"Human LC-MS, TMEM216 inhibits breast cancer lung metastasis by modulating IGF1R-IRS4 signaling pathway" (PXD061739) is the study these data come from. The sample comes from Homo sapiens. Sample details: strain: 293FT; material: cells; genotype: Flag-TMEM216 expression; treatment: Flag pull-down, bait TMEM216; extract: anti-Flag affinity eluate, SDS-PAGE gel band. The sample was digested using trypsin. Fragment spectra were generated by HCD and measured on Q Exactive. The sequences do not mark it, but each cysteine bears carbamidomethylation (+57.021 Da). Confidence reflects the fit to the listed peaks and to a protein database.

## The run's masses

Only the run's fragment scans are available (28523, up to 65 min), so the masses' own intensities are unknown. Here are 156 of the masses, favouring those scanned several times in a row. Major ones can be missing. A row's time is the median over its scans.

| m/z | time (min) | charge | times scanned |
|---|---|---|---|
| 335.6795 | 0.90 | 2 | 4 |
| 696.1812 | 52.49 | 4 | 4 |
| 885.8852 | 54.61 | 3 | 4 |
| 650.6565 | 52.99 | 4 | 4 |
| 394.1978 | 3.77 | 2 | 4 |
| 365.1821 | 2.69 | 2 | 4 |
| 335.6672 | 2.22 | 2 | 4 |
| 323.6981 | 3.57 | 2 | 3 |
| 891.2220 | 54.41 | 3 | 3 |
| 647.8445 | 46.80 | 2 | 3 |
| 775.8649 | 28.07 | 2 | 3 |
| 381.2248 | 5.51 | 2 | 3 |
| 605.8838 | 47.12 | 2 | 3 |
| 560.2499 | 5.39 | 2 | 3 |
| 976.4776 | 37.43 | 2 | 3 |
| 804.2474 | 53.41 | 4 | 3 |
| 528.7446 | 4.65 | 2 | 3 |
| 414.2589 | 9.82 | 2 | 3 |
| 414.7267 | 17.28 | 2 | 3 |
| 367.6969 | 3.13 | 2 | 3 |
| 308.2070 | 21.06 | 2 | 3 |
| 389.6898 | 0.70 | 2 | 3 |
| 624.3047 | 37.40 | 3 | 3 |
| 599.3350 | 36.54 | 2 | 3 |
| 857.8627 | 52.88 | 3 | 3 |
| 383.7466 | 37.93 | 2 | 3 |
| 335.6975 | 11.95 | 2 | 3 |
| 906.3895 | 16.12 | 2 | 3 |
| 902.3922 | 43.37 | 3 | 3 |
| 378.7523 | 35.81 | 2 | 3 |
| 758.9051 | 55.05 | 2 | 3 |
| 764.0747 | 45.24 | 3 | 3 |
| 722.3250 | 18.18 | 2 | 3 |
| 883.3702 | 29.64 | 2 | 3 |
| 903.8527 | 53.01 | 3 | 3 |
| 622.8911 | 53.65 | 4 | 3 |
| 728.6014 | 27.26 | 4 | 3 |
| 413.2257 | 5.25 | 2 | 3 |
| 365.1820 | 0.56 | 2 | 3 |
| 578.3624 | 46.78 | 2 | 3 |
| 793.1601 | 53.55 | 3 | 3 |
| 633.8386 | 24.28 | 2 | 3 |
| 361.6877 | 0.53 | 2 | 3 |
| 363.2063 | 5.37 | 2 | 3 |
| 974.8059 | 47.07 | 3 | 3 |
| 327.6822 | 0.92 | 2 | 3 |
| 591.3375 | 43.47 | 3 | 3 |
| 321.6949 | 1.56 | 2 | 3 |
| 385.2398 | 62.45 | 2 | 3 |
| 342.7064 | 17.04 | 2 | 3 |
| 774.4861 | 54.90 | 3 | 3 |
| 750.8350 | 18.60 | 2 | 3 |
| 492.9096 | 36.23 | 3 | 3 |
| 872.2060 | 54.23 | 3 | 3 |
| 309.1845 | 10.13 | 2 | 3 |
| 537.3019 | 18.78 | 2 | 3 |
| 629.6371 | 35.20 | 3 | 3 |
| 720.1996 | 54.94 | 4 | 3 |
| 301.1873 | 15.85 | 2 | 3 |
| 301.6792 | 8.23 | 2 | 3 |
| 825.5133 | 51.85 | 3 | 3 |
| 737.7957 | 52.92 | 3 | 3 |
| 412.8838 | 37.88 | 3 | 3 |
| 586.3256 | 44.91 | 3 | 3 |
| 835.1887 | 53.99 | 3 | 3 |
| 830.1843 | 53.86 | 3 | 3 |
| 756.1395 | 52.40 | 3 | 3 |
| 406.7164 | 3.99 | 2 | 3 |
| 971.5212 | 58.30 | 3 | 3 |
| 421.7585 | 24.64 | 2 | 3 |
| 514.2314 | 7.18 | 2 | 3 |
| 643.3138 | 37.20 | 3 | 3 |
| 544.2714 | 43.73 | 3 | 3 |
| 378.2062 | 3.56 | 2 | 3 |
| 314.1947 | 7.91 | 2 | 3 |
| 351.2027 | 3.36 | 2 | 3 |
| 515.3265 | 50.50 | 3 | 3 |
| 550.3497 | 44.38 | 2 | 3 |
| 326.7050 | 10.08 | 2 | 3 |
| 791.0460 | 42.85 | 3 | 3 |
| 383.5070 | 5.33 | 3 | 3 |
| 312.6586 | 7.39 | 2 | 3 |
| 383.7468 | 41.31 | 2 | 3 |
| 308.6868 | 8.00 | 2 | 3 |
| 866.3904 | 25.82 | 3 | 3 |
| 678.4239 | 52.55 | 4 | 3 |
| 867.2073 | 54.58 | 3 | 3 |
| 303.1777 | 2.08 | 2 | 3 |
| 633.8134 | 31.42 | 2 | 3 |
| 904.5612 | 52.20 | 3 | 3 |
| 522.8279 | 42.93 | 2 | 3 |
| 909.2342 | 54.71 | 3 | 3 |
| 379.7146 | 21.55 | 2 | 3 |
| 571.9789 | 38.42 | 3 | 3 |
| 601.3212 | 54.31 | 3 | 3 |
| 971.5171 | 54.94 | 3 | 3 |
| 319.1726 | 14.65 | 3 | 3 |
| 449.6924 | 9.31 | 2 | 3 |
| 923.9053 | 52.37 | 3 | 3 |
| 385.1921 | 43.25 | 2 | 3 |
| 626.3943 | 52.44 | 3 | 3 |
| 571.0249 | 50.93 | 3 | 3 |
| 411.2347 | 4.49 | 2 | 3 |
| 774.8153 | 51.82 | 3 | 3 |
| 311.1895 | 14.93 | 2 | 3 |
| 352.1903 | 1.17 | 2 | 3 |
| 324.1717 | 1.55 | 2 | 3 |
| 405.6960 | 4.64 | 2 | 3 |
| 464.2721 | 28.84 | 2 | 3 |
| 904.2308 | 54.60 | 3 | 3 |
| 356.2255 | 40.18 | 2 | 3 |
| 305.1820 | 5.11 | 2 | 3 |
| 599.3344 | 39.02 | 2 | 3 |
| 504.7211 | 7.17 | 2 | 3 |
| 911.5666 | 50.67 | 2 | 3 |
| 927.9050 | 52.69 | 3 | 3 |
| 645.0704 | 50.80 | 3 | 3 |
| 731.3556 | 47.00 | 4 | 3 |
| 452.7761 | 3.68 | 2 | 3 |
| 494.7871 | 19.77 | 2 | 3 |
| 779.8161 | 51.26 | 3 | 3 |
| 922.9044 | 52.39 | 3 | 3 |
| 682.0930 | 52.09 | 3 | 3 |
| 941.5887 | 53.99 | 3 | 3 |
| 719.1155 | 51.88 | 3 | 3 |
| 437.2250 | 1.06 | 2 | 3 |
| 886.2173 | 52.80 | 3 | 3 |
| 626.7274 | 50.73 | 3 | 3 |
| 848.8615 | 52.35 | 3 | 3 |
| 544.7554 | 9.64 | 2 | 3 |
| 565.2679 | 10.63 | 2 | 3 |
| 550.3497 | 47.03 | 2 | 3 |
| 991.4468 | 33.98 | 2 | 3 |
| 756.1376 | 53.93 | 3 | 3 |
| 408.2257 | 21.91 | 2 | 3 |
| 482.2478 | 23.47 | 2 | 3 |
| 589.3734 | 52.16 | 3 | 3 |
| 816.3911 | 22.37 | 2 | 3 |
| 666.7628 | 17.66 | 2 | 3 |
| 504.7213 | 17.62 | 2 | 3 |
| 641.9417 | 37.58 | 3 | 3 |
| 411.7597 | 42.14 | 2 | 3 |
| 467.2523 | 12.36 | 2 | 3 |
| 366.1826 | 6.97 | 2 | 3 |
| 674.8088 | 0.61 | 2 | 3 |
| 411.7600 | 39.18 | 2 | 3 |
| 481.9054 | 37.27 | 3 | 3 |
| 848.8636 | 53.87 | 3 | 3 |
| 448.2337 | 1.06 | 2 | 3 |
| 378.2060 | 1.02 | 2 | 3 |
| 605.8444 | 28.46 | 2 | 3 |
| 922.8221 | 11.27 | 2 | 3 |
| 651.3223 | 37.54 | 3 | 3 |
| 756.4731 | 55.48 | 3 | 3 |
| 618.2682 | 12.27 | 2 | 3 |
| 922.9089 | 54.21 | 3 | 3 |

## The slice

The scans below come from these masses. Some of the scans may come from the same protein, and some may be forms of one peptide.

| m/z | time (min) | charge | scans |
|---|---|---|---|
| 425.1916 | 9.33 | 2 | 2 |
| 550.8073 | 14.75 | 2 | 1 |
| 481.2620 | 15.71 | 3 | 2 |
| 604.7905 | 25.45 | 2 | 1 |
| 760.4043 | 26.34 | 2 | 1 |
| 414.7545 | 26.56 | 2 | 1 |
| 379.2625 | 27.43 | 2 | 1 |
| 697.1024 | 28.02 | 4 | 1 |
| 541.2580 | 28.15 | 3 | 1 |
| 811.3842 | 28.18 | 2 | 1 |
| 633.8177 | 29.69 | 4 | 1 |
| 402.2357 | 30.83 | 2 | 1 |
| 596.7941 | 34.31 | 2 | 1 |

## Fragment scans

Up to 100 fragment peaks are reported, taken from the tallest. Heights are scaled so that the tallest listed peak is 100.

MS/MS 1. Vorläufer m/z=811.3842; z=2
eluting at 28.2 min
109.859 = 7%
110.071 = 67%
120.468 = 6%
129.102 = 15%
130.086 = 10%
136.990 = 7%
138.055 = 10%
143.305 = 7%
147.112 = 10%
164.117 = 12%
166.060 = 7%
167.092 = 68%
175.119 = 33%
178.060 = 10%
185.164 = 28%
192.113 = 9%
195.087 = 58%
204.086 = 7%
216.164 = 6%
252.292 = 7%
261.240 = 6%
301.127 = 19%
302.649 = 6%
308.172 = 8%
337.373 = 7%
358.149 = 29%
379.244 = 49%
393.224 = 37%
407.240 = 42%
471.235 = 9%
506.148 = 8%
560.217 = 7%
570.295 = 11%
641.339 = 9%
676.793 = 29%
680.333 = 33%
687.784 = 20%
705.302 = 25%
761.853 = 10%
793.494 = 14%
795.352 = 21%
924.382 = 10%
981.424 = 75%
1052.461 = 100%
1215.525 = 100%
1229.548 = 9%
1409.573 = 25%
Possible peptides: {"VIGHYAGEDATDAFR": "almost certain"}
Annotation:
  175.119 y1 +R
  393.224 y3 +AF
  680.333 y6 +ATD
  795.352 y7 +D
  981.424 y9 +GE
  1052.461 y10 +A
  1215.525 y11 +Y
  676.793 y12²⁺ +H
  705.302 y13²⁺ +G
  761.853 y14²⁺ +I
  407.240 b4
  570.295 b5 +Y
  641.339 b6 +A
  1229.548 b12
  185.164 a2
  379.244 a4
  167.092 internal GH-CO
  195.087 internal GH
  301.127 internal HY
  308.172 internal IGH
  358.149 internal GHY
  471.235 internal IGHY
  110.071 H immonium

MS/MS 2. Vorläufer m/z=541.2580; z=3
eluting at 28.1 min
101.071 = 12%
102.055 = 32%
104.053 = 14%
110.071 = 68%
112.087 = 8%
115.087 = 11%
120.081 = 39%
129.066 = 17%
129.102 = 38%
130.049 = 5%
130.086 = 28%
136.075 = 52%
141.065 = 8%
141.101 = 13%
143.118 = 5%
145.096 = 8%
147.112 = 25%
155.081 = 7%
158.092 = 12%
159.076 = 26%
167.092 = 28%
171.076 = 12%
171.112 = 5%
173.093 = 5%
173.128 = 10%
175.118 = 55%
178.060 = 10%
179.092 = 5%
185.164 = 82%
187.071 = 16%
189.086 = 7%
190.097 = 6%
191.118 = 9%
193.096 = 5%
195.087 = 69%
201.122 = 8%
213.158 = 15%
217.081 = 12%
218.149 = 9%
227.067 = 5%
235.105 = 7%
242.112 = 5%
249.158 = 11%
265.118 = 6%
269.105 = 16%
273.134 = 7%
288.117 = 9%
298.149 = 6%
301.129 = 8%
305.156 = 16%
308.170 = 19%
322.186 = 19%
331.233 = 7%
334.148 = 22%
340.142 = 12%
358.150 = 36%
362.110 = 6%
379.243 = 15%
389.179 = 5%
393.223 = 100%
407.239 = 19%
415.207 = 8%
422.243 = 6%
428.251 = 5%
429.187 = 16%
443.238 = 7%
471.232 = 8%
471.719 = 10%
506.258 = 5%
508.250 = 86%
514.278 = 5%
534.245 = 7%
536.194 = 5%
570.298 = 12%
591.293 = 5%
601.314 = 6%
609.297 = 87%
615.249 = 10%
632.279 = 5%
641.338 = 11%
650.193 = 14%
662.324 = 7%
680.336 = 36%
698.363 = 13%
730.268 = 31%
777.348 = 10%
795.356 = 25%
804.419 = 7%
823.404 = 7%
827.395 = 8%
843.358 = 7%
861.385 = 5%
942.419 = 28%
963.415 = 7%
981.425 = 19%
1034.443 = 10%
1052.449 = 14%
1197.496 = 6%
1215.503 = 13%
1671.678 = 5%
Same neutral mass as scan 1, at another charge and at about the same time. Recurring here: that scan's b5, b6, y1, y3, y6, y7, y9 and y10.
Possible peptides: {"VIGHYAGEDATDAFR": "almost certain"}
Annotation:
  175.118 y1 +R
  322.186 y2 +F
  393.223 y3 +A
  508.250 y4 +D
  609.297 y5 +T
  305.156 y5²⁺
  680.336 y6 +A
  795.356 y7 +D
  981.425 y9 +GE
  1052.449 y10 +A
  213.158 b2 +VI
  407.239 b4 +GH
  570.298 b5 +Y
  641.338 b6 +A
  698.363 b7 +G
  827.395 b8 +E
  942.419 b9 +D
  471.719 b9²⁺
  158.092 y1-NH3
  591.293 y5-H2O
  662.324 y6-H2O
  777.348 y7-H2O
  389.179 y7-H2O²⁺
  963.415 y9-H2O
  1034.443 y10-H2O
  1197.496 y11-H2O
  185.164 a2
  379.243 a4
  101.071 internal AG-CO
  129.066 internal AG
  143.118 internal IG-CO
  145.096 internal AT-CO
  155.081 internal AT-H2O
  159.076 internal GE-CO
  167.092 internal GH-CO
  171.112 internal IG
  173.093 internal AT
  187.071 internal GE
  189.086 internal TD-CO
  195.087 internal GH
  217.081 internal TD
  235.105 internal YA
  273.134 internal HY-CO
  288.117 internal DAT
  301.129 internal HY
  308.170 internal IGH
  358.150 internal GHY
  429.187 internal GHYA
  471.232 internal IGHY
  102.055 E immonium
  110.071 H immonium
  112.087 R-NH3 immonium
  120.081 F immonium
  136.075 Y immonium

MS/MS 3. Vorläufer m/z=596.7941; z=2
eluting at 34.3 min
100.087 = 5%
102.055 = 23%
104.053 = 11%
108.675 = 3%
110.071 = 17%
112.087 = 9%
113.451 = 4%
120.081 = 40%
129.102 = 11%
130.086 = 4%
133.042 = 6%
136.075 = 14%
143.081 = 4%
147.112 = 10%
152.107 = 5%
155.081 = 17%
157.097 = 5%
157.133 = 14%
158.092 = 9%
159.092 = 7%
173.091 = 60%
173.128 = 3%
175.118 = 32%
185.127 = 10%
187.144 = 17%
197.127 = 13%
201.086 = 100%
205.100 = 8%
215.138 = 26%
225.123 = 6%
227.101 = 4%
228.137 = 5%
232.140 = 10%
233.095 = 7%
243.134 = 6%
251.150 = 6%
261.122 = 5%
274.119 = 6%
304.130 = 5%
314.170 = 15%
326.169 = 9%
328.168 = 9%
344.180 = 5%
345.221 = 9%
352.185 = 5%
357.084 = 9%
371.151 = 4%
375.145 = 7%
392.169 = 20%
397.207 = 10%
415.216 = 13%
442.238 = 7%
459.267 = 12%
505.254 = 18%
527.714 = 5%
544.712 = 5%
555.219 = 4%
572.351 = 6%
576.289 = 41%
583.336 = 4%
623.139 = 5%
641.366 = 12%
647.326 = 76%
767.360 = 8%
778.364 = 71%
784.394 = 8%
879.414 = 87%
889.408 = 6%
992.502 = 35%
Possible peptides: {"AELTMAALCGR": "almost certain"}
Annotation:
  175.118 y1 +R
  232.140 y2 +G
  392.169 y3 +C
  505.254 y4 +L
  576.289 y5 +A
  647.326 y6 +A
  778.364 y7 +M
  879.414 y8 +T
  992.502 y9 +L
  201.086 b2 +AE
  314.170 b3 +L
  415.216 b4 +T
  158.092 y1-NH3
  375.145 y3-NH3
  397.207 b4-H2O
  173.091 a2
  143.081 internal AA
  157.133 internal AL-CO
  185.127 internal AL
  187.144 internal LT-CO
  197.127 internal LT-H2O
  205.100 internal TM-CO
  215.138 internal LT
  225.123 internal EL-H2O
  233.095 internal TM
  243.134 internal EL
  274.119 internal LC
  304.130 internal TMA
  326.169 internal ELT-H2O
  344.180 internal ELT
  102.055 E immonium
  104.053 M immonium
  112.087 R-NH3 immonium
  133.042 C(cam) immonium

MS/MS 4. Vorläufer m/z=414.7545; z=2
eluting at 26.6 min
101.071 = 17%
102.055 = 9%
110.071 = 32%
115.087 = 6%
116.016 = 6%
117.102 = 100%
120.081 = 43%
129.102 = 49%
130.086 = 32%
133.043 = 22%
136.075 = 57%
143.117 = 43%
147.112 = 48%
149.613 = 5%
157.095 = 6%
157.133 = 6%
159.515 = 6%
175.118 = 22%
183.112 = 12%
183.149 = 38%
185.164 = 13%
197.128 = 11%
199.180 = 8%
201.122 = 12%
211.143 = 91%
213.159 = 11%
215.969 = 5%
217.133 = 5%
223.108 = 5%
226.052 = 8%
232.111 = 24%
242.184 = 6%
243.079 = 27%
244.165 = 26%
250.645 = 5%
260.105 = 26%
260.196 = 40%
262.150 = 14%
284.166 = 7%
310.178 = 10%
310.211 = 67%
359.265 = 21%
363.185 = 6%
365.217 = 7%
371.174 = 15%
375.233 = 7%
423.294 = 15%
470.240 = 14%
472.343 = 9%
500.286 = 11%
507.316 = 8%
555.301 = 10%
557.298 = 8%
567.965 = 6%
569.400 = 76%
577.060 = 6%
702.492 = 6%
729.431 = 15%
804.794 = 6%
Possible peptides: {"VCPLVIK": "almost certain"}
Annotation:
  147.112 y1 +K
  260.196 y2 +I
  359.265 y3 +V
  472.343 y4 +L
  569.400 y5 +P
  729.431 y6 +C
  365.217 y6²⁺
  260.105 b2 +VC
  470.240 b4 +PL
  129.102 y1-H2O
  130.086 y1-NH3
  242.184 y2-H2O
  232.111 a2
  310.211 internal PLV
  371.174 internal CPL
  423.294 internal PLVI
  133.043 C(cam) immonium

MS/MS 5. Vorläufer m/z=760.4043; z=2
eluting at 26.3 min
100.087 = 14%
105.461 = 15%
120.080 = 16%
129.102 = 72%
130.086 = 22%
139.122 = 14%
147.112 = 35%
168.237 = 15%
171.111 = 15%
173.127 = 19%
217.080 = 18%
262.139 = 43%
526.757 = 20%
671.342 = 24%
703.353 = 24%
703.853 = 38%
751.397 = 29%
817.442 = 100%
Possible peptides: {"IGSESTKPPITFDK": "highly likely"}
Annotation:
  147.112 y1 +K
  262.139 y2 +D
  817.442 y7
  703.853 y13²⁺
  171.111 b2 +IG
  703.353 b7
  129.102 y1-H2O
  130.086 y1-NH3
  751.397 parent-H2O²⁺
  217.080 internal SE
  120.080 F immonium

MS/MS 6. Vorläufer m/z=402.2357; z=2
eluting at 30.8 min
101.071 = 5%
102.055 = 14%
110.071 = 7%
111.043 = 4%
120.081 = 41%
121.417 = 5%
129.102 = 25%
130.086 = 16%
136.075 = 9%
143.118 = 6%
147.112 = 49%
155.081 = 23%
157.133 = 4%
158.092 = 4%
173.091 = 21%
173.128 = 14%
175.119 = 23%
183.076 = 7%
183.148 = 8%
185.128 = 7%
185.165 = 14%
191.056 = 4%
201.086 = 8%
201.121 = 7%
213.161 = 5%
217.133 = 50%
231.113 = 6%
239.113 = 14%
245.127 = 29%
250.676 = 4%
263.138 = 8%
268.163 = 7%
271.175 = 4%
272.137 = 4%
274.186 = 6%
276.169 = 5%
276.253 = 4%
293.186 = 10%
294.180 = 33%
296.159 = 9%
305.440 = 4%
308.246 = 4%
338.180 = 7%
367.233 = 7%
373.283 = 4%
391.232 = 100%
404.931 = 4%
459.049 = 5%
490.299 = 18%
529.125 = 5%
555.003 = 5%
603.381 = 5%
Possible peptides: {"EALVPFK": "almost certain"}
Annotation:
  147.112 y1 +K
  294.180 y2 +F
  391.232 y3 +P
  490.299 y4 +V
  603.381 y5 +L
  201.086 b2 +EA
  129.102 y1-H2O
  130.086 y1-NH3
  276.169 y2-H2O
  183.076 b2-H2O
  296.159 b3-H2O
  102.055 a1
  173.091 a2
  157.133 internal AL-CO
  185.128 internal AL
  217.133 internal PF-CO
  245.127 internal PF
  120.081 F immonium

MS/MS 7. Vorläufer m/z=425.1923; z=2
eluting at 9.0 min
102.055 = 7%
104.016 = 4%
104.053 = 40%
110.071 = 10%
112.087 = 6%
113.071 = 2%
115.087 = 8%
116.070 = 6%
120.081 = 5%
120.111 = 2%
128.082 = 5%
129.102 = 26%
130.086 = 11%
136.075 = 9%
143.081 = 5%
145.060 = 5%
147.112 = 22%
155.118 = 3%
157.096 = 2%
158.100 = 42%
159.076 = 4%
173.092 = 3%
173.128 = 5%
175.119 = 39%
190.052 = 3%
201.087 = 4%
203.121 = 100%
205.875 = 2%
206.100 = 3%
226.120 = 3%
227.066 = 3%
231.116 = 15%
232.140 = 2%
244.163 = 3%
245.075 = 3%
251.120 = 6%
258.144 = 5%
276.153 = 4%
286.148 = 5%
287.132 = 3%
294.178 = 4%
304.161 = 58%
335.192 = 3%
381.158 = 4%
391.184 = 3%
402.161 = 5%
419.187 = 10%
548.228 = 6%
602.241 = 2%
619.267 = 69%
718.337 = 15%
Possible peptides: {"MVAEDER": "almost certain"}
Annotation:
  175.119 y1 +R
  304.161 y2 +E
  419.187 y3 +D
  548.228 y4 +E
  619.267 y5 +A
  718.337 y6 +V
  231.116 b2 +MV
  286.148 y2-H2O
  287.132 y2-NH3
  402.161 y3-NH3
  602.241 y5-NH3
  203.121 a2
  173.092 internal AE-CO
  201.087 internal AE
  227.066 internal ED-H2O
  245.075 internal ED
  102.055 E immonium
  104.053 M immonium
  112.087 R-NH3 immonium

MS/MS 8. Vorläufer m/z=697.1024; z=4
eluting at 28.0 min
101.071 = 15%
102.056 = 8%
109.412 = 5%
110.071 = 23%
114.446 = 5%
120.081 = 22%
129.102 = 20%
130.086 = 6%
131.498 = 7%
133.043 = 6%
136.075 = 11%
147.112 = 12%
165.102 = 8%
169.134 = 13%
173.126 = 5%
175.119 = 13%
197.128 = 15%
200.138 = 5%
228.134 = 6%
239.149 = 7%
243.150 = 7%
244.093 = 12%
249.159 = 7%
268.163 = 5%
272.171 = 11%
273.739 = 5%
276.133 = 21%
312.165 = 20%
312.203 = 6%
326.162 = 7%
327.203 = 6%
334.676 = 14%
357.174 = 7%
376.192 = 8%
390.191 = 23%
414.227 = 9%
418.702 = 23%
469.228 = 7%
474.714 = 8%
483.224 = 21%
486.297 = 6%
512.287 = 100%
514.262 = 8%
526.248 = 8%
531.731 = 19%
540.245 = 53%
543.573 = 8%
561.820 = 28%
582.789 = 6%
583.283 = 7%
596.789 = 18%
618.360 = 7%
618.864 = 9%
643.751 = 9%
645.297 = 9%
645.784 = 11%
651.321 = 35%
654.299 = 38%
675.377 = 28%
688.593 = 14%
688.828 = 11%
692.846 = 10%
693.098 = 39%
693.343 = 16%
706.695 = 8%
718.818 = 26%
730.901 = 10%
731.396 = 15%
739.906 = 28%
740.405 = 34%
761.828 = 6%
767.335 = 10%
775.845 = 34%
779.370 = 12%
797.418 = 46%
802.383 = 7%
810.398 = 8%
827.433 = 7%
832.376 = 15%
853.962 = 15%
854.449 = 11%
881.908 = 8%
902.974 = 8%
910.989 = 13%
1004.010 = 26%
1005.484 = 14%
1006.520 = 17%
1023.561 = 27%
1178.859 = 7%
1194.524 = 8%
Possible peptides: {"VREEHQGENLDENLVPVAAAEGRPR": "almost certain"}
Annotation:
  175.119 y1 +R
  272.171 y2 +P
  243.150 y4²⁺ +GR
  827.433 y8
  414.227 y8²⁺
  1023.561 y10 +PV
  512.287 y10²⁺
  561.820 y11²⁺ +V
  618.360 y12²⁺ +L
  675.377 y13²⁺ +N
  739.906 y14²⁺ +E
  797.418 y15²⁺ +D
  853.962 y16²⁺ +L
  910.989 y17²⁺ +N
  1004.010 y19²⁺ +GE
  514.262 b4
  651.321 b5 +H
  326.162 b5²⁺
  779.370 b6 +Q
  390.191 b6²⁺
  418.702 b7²⁺ +G
  483.224 b8²⁺ +E
  540.245 b9²⁺ +N
  596.789 b10²⁺ +L
  654.299 b11²⁺ +D
  718.818 b12²⁺ +E
  775.845 b13²⁺ +N
  832.376 b14²⁺ +L
  881.908 b15²⁺ +V
  334.676 y6-NH3²⁺
  730.901 y14-H2O²⁺
  731.396 y14-NH3²⁺
  239.149 b2-NH3
  120.081 b2-NH3²⁺
  474.714 b8-NH3²⁺
  531.731 b9-NH3²⁺
  645.297 b11-H2O²⁺
  645.784 b11-NH3²⁺
  767.335 b13-NH3²⁺
  692.846 parent-NH3⁴⁺
  169.134 internal VP-CO
  197.128 internal VP
  200.138 internal NL-CO
  228.134 internal NL
  244.093 internal EN
  268.163 internal PVA
  327.203 internal NLV
  357.174 internal ENL
  101.071 Q immonium
  102.056 E immonium
  110.071 H immonium
  618.864 y12²⁺+i
  740.405 y14²⁺+i

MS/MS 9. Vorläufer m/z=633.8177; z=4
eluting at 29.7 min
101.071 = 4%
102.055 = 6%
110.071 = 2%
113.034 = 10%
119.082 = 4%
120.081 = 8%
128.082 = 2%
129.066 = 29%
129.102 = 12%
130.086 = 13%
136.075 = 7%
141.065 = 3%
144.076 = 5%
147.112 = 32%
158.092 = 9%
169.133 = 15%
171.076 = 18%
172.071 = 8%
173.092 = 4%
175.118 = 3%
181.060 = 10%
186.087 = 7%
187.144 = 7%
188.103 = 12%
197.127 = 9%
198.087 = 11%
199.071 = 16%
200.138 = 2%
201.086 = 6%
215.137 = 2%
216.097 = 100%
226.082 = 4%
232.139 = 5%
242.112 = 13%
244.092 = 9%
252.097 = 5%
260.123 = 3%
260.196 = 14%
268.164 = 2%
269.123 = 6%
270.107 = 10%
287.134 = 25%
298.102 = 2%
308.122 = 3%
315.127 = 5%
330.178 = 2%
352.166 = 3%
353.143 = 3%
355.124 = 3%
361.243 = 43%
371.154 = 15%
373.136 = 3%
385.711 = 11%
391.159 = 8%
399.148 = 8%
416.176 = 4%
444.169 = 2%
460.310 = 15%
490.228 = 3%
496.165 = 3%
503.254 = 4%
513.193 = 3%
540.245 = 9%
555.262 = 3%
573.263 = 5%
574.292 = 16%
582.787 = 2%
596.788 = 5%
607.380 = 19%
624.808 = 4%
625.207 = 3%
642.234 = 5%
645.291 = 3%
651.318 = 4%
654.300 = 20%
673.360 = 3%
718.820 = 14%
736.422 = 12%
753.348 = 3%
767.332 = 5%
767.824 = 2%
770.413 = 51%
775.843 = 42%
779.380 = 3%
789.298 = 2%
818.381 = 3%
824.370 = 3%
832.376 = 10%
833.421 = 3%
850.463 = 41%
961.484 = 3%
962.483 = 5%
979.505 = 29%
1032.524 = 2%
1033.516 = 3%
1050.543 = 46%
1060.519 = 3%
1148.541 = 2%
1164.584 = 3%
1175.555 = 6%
Against scan 8, the neutral mass is about 253.14 Da lighter. Shared peaks include that scan's b6, b9²⁺, b10²⁺, b11²⁺, b12²⁺, b13²⁺, b14²⁺ and y1. Moved by the same mass, divided by the ion's charge: that scan's y8 to 574.292 (y6 here), y10 to 770.413 (y8 here), y10²⁺ to 385.711 (y8²⁺ here).
Possible peptides: {"VREEHQGENLDENLVPVAAAEGR": "almost certain"}
Annotation:
  175.118 y1 +R
  232.139 y2 +G
  503.254 y5 +AAE
  574.292 y6 +A
  673.360 y7 +V
  770.413 y8 +P
  385.711 y8²⁺
  651.318 b5
  779.380 b6 +Q
  540.245 b9²⁺ +GEN
  596.788 b10²⁺ +L
  654.300 b11²⁺ +D
  718.820 b12²⁺ +E
  775.843 b13²⁺ +N
  832.376 b14²⁺ +L
  555.262 b14³⁺
  158.092 y1-NH3
  120.081 b2-NH3²⁺
  818.381 b7-H2O
  645.291 b11-H2O²⁺
  767.332 b13-NH3²⁺
  268.164 internal PVA
  315.127 internal QGE
  101.071 Q immonium
  102.055 E immonium
  110.071 H immonium

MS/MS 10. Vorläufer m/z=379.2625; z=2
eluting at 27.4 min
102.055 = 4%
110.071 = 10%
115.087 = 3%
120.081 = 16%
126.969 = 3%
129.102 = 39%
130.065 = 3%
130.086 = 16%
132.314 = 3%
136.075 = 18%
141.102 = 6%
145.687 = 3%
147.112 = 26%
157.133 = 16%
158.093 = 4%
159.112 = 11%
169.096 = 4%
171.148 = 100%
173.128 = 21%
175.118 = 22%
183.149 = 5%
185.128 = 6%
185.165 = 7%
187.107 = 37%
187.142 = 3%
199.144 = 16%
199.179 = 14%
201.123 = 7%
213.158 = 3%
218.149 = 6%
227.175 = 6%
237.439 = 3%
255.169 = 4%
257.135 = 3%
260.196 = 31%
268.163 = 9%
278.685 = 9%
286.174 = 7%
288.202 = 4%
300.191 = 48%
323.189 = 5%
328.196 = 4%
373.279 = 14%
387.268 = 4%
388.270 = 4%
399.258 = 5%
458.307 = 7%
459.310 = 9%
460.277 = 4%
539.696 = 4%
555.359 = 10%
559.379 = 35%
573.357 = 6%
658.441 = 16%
Possible peptides: {"VVSVLIK": "almost certain"}
Annotation:
  147.112 y1 +K
  260.196 y2 +I
  373.279 y3 +L
  559.379 y5 +SV
  658.441 y6 +V
  199.144 b2 +VV
  286.174 b3 +S
  129.102 y1-H2O
  130.086 y1-NH3
  268.163 b3-H2O
  171.148 a2
  300.191 internal SVL
  399.258 internal VSVL

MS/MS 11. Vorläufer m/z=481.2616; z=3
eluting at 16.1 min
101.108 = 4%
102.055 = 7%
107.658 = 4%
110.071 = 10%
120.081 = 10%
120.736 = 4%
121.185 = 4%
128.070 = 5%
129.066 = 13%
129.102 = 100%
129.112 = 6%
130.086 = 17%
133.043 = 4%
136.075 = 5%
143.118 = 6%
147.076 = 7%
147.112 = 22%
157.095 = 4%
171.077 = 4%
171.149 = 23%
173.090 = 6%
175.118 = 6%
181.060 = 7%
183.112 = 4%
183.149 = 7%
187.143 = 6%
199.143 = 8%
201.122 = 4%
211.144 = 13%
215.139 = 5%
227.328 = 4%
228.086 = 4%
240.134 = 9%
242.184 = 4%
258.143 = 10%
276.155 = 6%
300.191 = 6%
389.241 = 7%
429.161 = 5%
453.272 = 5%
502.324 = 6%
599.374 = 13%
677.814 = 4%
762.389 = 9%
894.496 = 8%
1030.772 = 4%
Possible peptides: no reliable match

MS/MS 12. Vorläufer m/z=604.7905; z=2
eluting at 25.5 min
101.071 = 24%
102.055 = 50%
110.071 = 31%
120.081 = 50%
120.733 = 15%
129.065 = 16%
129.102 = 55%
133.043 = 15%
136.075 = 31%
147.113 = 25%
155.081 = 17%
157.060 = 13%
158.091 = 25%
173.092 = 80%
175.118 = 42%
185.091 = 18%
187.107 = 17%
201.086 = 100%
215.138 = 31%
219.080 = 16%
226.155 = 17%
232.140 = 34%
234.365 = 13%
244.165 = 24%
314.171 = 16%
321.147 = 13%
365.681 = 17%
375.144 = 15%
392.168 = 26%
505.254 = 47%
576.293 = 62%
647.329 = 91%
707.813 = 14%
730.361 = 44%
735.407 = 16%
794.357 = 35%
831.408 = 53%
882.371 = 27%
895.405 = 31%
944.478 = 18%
Relative to scan 3, the neutral mass is about 15.99 Da heavier. The peaks in common include that scan's b2, b3, y1, y2, y3, y4, y5 and y6. Moved by the same mass: scan 3's y7 to 794.357, y8 to 895.405.
Possible peptides: {"AELTM[Oxidation]AALCGR": "almost certain"}
Annotation:
  175.118 y1 +R
  232.140 y2 +G
  392.168 y3 +C
  505.254 y4 +L
  576.293 y5 +A
  647.329 y6 +A
  794.357 y7 +M[Oxidation]
  895.405 y8 +T
  201.086 b2 +AE
  314.171 b3 +L
  158.091 y1-NH3
  375.144 y3-NH3
  730.361 y7-CH4SO
  831.408 y8-CH4SO
  173.092 a2
  215.138 internal LT
  219.080 internal M[Oxidation]A
  102.055 E immonium
  133.043 C(cam) immonium

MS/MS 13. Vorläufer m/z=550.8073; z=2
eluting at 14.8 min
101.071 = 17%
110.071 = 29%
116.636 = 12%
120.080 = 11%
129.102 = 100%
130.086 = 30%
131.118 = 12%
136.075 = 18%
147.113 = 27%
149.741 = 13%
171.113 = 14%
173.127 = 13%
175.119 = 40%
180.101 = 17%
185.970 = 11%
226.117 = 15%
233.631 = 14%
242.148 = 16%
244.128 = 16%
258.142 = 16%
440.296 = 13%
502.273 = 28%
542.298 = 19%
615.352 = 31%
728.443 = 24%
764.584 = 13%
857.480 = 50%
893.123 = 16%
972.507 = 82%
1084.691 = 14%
Possible peptides: {"KDELLQQAR": "almost certain"}
Annotation:
  175.119 y1 +R
  502.273 y4 +QQA
  615.352 y5 +L
  728.443 y6 +L
  857.480 y7 +E
  972.507 y8 +D
  244.128 b2 +KD
  226.117 b2-H2O
  542.298 parent-NH3²⁺
  242.148 internal LQ
  101.071 Q immonium

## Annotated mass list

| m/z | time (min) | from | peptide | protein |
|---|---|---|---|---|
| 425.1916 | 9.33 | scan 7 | MVAEDER | MON2 |
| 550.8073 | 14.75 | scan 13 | KDELLQQAR | AMFR |
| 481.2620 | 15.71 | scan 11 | unknown | - |
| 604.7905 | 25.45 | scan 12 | AELTM[Oxidation]AALCGR | MON2 |
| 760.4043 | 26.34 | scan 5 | IGSESTKPPITFDK | MON2 |
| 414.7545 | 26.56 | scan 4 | VCPLVIK | MON2 |
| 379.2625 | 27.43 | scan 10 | VVSVLIK | MON2 |
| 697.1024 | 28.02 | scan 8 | VREEHQGENLDENLVPVAAAEGRPR | AMFR |
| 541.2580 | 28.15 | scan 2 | VIGHYAGEDATDAFR | FADS2 |
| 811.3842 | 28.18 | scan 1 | VIGHYAGEDATDAFR | FADS2 |
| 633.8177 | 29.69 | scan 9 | VREEHQGENLDENLVPVAAAEGR | AMFR |
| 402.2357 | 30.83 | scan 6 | EALVPFK | MON2 |
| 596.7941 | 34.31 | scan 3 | AELTMAALCGR | MON2 |

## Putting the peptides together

- Scans 3, 4, 5, 6, 7, 10 and 12: 6 peptides of Protein MON2 homolog (MON2, Q7Z3U7). These scans cover residues 180-186, 275-281, 316-322, 584-594, 1250-1263 and 1696-1702 of its 1717 residues.
- Scans 8, 9 and 13: 3 peptides of E3 ubiquitin-protein ligase AMFR (AMFR, Q9UKV5). These scans cover residues 390-414 and 586-594 of its 643 residues.